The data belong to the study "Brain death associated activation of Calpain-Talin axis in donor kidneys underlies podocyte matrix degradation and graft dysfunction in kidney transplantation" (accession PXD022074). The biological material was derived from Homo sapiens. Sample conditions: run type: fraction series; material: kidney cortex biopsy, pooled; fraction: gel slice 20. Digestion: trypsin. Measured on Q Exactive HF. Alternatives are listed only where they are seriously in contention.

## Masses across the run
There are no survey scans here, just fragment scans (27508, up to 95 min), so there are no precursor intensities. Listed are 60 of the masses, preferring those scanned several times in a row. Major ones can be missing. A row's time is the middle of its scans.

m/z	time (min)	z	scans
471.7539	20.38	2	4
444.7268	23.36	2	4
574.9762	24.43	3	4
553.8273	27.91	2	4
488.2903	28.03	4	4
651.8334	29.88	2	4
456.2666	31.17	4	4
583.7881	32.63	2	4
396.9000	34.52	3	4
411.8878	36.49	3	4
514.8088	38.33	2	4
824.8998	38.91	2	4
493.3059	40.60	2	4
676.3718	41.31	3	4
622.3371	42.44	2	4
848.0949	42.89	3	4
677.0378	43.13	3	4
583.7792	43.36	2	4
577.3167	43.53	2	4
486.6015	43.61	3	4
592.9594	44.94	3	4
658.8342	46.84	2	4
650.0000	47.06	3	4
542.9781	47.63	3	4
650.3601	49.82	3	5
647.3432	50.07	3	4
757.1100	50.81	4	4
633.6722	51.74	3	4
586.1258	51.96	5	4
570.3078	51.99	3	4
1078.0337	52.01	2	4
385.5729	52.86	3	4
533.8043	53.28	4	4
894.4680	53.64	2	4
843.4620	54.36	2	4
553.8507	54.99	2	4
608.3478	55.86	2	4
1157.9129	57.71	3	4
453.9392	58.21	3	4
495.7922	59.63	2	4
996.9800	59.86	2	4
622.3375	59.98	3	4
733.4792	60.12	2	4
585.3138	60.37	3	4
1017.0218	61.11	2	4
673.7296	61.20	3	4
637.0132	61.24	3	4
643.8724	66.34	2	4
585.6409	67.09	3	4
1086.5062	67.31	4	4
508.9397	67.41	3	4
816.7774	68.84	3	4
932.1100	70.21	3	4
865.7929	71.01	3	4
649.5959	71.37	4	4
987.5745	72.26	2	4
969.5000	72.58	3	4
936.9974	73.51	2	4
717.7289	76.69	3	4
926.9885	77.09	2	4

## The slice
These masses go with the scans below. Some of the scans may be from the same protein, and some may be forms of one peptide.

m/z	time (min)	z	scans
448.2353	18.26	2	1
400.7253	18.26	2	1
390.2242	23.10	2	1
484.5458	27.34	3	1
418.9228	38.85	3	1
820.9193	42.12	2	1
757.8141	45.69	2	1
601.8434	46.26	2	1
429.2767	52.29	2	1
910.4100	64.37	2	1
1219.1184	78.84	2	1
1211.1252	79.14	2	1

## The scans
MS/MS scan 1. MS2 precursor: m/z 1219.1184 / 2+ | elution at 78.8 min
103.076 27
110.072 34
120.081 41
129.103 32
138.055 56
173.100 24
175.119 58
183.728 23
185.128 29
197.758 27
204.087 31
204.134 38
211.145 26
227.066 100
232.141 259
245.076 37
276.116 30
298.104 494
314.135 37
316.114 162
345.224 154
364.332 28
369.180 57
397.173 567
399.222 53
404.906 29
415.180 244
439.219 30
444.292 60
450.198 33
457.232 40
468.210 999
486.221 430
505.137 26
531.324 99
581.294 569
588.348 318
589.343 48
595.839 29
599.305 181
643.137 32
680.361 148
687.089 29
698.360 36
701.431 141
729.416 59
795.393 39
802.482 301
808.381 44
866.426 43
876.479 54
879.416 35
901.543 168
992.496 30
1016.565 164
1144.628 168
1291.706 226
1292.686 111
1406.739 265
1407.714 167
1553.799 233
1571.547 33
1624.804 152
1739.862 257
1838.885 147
Ranked matches:
#1 (ac)-SDAVALVDAFDFQDVTLGSVLGR	0.70
#2 another sequence or form	0.30
From: Peroxisomal acyl-coenzyme A oxidase 1 (ACOX1, Q15067), if the peptide is right
Peaks accounted for:
175.12: y1
232.14: y2
345.22: y3
444.29: y4
531.32: y5
588.35: y6
701.43: y7
802.48: y8
901.54: y9
1016.57: y10
1144.63: y11
1291.71: y12
1406.74: y13
1553.80: y14
1624.80: y15
1739.86: y16
245.08: b2
316.11: b3
415.18: b4
486.22: b5
599.31: b6
698.36: b7
227.07: b2-H2O
298.10: b3-H2O
397.17: b4-H2O
468.21: b5-H2O
581.29: b6-H2O
680.36: b7-H2O
795.39: b8-H2O
866.43: b9-H2O
185.13: int(AL)
399.22: int(ALVD)
120.08: imm. F

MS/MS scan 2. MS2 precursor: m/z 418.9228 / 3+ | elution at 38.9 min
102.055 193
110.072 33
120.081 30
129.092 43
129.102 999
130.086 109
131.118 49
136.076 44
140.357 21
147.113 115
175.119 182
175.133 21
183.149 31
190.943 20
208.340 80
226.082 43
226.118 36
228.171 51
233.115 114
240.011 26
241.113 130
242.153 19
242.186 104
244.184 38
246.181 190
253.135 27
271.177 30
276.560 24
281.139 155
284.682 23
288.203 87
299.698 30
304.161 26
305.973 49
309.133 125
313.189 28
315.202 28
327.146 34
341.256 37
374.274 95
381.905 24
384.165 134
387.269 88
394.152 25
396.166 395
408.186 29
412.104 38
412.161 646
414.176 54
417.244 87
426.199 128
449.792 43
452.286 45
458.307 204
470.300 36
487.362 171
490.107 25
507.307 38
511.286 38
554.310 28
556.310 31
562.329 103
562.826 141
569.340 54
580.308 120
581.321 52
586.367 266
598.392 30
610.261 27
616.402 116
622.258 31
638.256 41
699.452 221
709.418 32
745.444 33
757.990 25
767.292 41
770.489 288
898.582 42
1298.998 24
Ranked matches:
#1 IQDKAIQAVLR	0.99
From: Peroxisomal acyl-coenzyme A oxidase 1 (ACOX1, Q15067)
Peaks accounted for:
175.12: y1
288.20: y2
387.27: y3
458.31: y4
586.37: y5
699.45: y6
770.49: y7
898.58: y8
449.79: y8(2+)
507.31: y9(2+)
242.15: b2
556.31: b5
271.18: y2-NH3
569.34: y5-NH3
562.33: y10-H2O(2+)
562.83: y10-NH3(2+)
313.19: int(AIQ)

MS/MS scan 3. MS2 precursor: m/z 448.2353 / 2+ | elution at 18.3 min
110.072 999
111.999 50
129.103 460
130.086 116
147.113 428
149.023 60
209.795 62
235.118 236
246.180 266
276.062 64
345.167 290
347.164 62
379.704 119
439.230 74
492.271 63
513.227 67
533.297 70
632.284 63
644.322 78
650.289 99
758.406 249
Ranked matches:
#1 HPQGTEVK	0.99
From: Protein archease (ZBTB8OS, Q8IWT0)
Peaks accounted for:
147.11: y1
246.18: y2
533.30: y5
758.41: y7
379.70: y7(2+)
235.12: b2
650.29: b6
129.10: y1-H2O
130.09: y1-NH3
644.32: y6-NH3
345.17: b3-H2O
632.28: b6-H2O
439.23: p-H2O(2+)
513.23: int(PQGTE)
110.07: imm. H

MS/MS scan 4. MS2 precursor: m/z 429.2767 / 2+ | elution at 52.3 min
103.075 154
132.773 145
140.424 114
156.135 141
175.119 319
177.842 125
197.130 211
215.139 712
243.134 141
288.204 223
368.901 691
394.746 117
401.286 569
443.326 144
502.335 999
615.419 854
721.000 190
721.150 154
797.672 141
Ranked matches:
#1 ELLTLIR	0.99
From: Peroxisomal acyl-coenzyme A oxidase 1 (ACOX1, Q15067) (or a close relative)
Peaks accounted for:
175.12: y1
288.20: y2
401.29: y3
502.34: y4
615.42: y5
243.13: b2
215.14: a2

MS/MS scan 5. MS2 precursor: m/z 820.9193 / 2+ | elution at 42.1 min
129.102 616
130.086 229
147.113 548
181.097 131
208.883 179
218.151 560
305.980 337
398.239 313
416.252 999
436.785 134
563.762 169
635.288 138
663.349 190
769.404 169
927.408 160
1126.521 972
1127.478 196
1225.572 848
Ranked matches:
#1 LSDGSAYRFEVPTAK	0.90
From: COMM domain-containing protein 5 (COMMD5, Q9GZQ3)
Peaks accounted for:
147.11: y1
218.15: y2
416.25: y4
663.35: y12(2+)
1126.52: b10
563.76: b10(2+)
129.10: y1-H2O
130.09: y1-NH3
398.24: y4-H2O

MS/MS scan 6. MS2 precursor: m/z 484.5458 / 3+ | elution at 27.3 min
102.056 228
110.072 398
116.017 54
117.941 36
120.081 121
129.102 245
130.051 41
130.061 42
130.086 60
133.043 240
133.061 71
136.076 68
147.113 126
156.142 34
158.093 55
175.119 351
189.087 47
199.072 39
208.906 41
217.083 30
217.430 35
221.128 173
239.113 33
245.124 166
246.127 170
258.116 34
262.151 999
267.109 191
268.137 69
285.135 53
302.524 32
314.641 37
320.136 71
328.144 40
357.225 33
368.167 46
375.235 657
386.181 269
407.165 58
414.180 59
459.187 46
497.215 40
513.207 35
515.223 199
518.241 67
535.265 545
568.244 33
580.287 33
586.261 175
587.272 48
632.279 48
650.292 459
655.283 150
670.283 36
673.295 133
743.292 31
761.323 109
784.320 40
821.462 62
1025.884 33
Ranked matches:
#1 TFHEASEDC(cam)ISR	0.99
From: Tetranectin (CLEC3B, P05452)
Peaks accounted for:
175.12: y1
262.15: y2
375.24: y3
535.27: y4
268.14: y4(2+)
650.29: y5
386.18: b3
515.22: b4
258.12: b4(2+)
586.26: b5
673.30: b6
459.19: b8(2+)
158.09: y1-NH3
245.12: y2-NH3
357.23: y3-H2O
518.24: y4-NH3
632.28: y5-H2O
761.32: y6-H2O
368.17: b3-H2O
497.22: b4-H2O
655.28: b6-H2O
328.14: b6-H2O(2+)
784.32: b7-H2O
221.13: a2
189.09: int(SE-CO)
199.07: int(SE-H2O)
217.08: int(SE)
239.11: int(HE-CO)
267.11: int(HE)
285.14: int(FH)
414.18: int(FHE)
102.06: imm. E
110.07: imm. H
120.08: imm. F
133.04: imm. C(cam)

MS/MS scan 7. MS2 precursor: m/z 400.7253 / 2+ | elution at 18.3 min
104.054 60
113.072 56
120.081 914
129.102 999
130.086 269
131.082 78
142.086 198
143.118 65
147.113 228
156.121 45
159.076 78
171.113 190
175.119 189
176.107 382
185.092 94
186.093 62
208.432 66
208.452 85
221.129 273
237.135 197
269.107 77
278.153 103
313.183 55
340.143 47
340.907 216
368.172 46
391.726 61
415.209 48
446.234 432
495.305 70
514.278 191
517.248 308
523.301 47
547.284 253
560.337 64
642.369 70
Ranked matches:
#1 GTKVHMK	0.99
From: Tetranectin (CLEC3B, P05452)
Peaks accounted for:
147.11: y1
278.15: y2
415.21: y3
514.28: y4
642.37: y5
159.08: b2
523.30: b5
129.10: y1-H2O
130.09: y1-NH3
313.18: y5-NH3(2+)
131.08: a2
495.31: a5
391.73: p-H2O(2+)
104.05: imm. M

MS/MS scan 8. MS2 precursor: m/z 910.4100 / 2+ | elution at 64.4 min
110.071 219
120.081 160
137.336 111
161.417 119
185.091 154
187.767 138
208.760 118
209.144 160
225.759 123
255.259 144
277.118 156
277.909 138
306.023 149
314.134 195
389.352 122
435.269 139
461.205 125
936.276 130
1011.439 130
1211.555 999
Ranked matches: unknown

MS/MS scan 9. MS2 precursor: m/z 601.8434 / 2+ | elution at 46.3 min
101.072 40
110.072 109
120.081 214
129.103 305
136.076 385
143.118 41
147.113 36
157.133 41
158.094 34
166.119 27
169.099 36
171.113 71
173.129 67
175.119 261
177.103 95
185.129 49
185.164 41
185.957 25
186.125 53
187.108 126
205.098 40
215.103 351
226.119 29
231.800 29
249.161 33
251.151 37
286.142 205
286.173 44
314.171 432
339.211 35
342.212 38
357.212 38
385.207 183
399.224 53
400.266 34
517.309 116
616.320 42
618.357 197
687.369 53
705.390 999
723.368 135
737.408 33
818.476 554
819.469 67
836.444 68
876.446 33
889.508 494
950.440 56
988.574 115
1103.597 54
Ranked matches:
#1 VDVAISTSALAR	0.99
From: COMM domain-containing protein 5 (COMMD5, Q9GZQ3)
Peaks accounted for:
175.12: y1
517.31: y5
618.36: y6
705.39: y7
818.48: y8
889.51: y9
988.57: y10
1103.60: y11
215.10: b2
314.17: b3
385.21: b4
158.09: y1-NH3
342.21: y3-NH3
687.37: y7-H2O
187.11: a2
286.17: a3
357.21: a4
143.12: int(VA-CO)
157.13: int(AI-CO)
171.11: int(VA)
185.13: int(AI)
286.14: int(DVA)
399.22: int(DVAI)

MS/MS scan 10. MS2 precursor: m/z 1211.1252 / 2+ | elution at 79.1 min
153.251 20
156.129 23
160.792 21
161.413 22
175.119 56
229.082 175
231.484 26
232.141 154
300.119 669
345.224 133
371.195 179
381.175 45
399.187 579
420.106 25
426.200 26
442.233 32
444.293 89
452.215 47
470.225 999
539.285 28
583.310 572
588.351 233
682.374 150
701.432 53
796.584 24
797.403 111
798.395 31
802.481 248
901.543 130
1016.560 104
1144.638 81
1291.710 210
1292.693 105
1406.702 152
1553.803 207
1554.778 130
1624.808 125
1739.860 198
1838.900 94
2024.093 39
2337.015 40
Ranked matches:
#1 (+26)-SDAVALVDAFDFQDVTLGSVLGR	0.90
From: Peroxisomal acyl-coenzyme A oxidase 1 (ACOX1, Q15067)
Peaks accounted for:
175.12: y1
232.14: y2
345.22: y3
444.29: y4
588.35: y6
701.43: y7
802.48: y8
901.54: y9
1016.56: y10
1144.64: y11
1291.71: y12
1553.80: y14
1624.81: y15
1739.86: y16
1838.90: y17
229.08: b2
300.12: b3
399.19: b4
470.23: b5
583.31: b6
682.37: b7
797.40: b8
381.18: b4-H2O
452.22: b5-H2O
371.20: a4
442.23: a5

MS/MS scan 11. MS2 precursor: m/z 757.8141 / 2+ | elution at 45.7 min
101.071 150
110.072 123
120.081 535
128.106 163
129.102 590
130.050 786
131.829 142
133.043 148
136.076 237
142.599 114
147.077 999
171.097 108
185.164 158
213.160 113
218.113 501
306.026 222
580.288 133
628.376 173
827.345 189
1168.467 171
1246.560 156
Ranked matches:
#1 (ac)-LTWHSC(cam)PEDEAQ	0.40
#2 another sequence or form	0.60
From: Chromobox protein homolog 3 (CBX3, Q13185), if the peptide is right
Peaks accounted for:
147.08: y1
218.11: y2
580.29: b4
827.35: b6
1168.47: b9
130.05: y1-NH3
128.11: a1
101.07: imm. Q
110.07: imm. H
133.04: imm. C(cam)

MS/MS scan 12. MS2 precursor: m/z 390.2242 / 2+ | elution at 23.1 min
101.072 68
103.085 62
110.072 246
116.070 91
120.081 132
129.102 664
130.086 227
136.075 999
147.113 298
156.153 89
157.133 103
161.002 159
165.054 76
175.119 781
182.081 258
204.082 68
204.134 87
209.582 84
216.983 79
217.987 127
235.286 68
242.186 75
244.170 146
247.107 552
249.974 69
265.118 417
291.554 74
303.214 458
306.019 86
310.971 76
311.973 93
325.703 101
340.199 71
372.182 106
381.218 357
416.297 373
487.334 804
Ranked matches: not identified

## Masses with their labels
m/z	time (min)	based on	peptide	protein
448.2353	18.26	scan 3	HPQGTEVK	ZBTB8OS
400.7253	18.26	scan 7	GTKVHMK	CLEC3B
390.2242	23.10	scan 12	no label	-
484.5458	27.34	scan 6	TFHEASEDC(cam)ISR	CLEC3B
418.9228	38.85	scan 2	IQDKAIQAVLR	ACOX1
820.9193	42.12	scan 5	LSDGSAYRFEVPTAK	COMMD5
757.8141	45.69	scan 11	(ac)-LTWHSC(cam)PEDEAQ (only a guess)	CBX3, if the peptide is right
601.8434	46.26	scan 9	VDVAISTSALAR	COMMD5
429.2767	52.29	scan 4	ELLTLIR	ACOX1 (or a close relative)
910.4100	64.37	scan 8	no label	-
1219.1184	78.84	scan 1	(ac)-SDAVALVDAFDFQDVTLGSVLGR (uncertain)	ACOX1, if the peptide is right
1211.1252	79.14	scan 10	(+26)-SDAVALVDAFDFQDVTLGSVLGR	ACOX1

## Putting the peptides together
- Scans 2, 4 and 10: 3 peptides of Peroxisomal acyl-coenzyme A oxidase 1 (ACOX1, Q15067). These scans cover residues 546-556 and 594-623 of its 660 residues. 1 of the peptides could also come from a close relative. Scan 1 may belong here too.
- Scans 5 and 9: 2 peptides of COMM domain-containing protein 5 (COMMD5, Q9GZQ3). These scans cover residues 159-170 and 182-196 of its 224 residues.
- Scans 6 and 7: 2 peptides of Tetranectin (CLEC3B, P05452). These scans cover residues 74-80 and 90-101 of its 202 residues.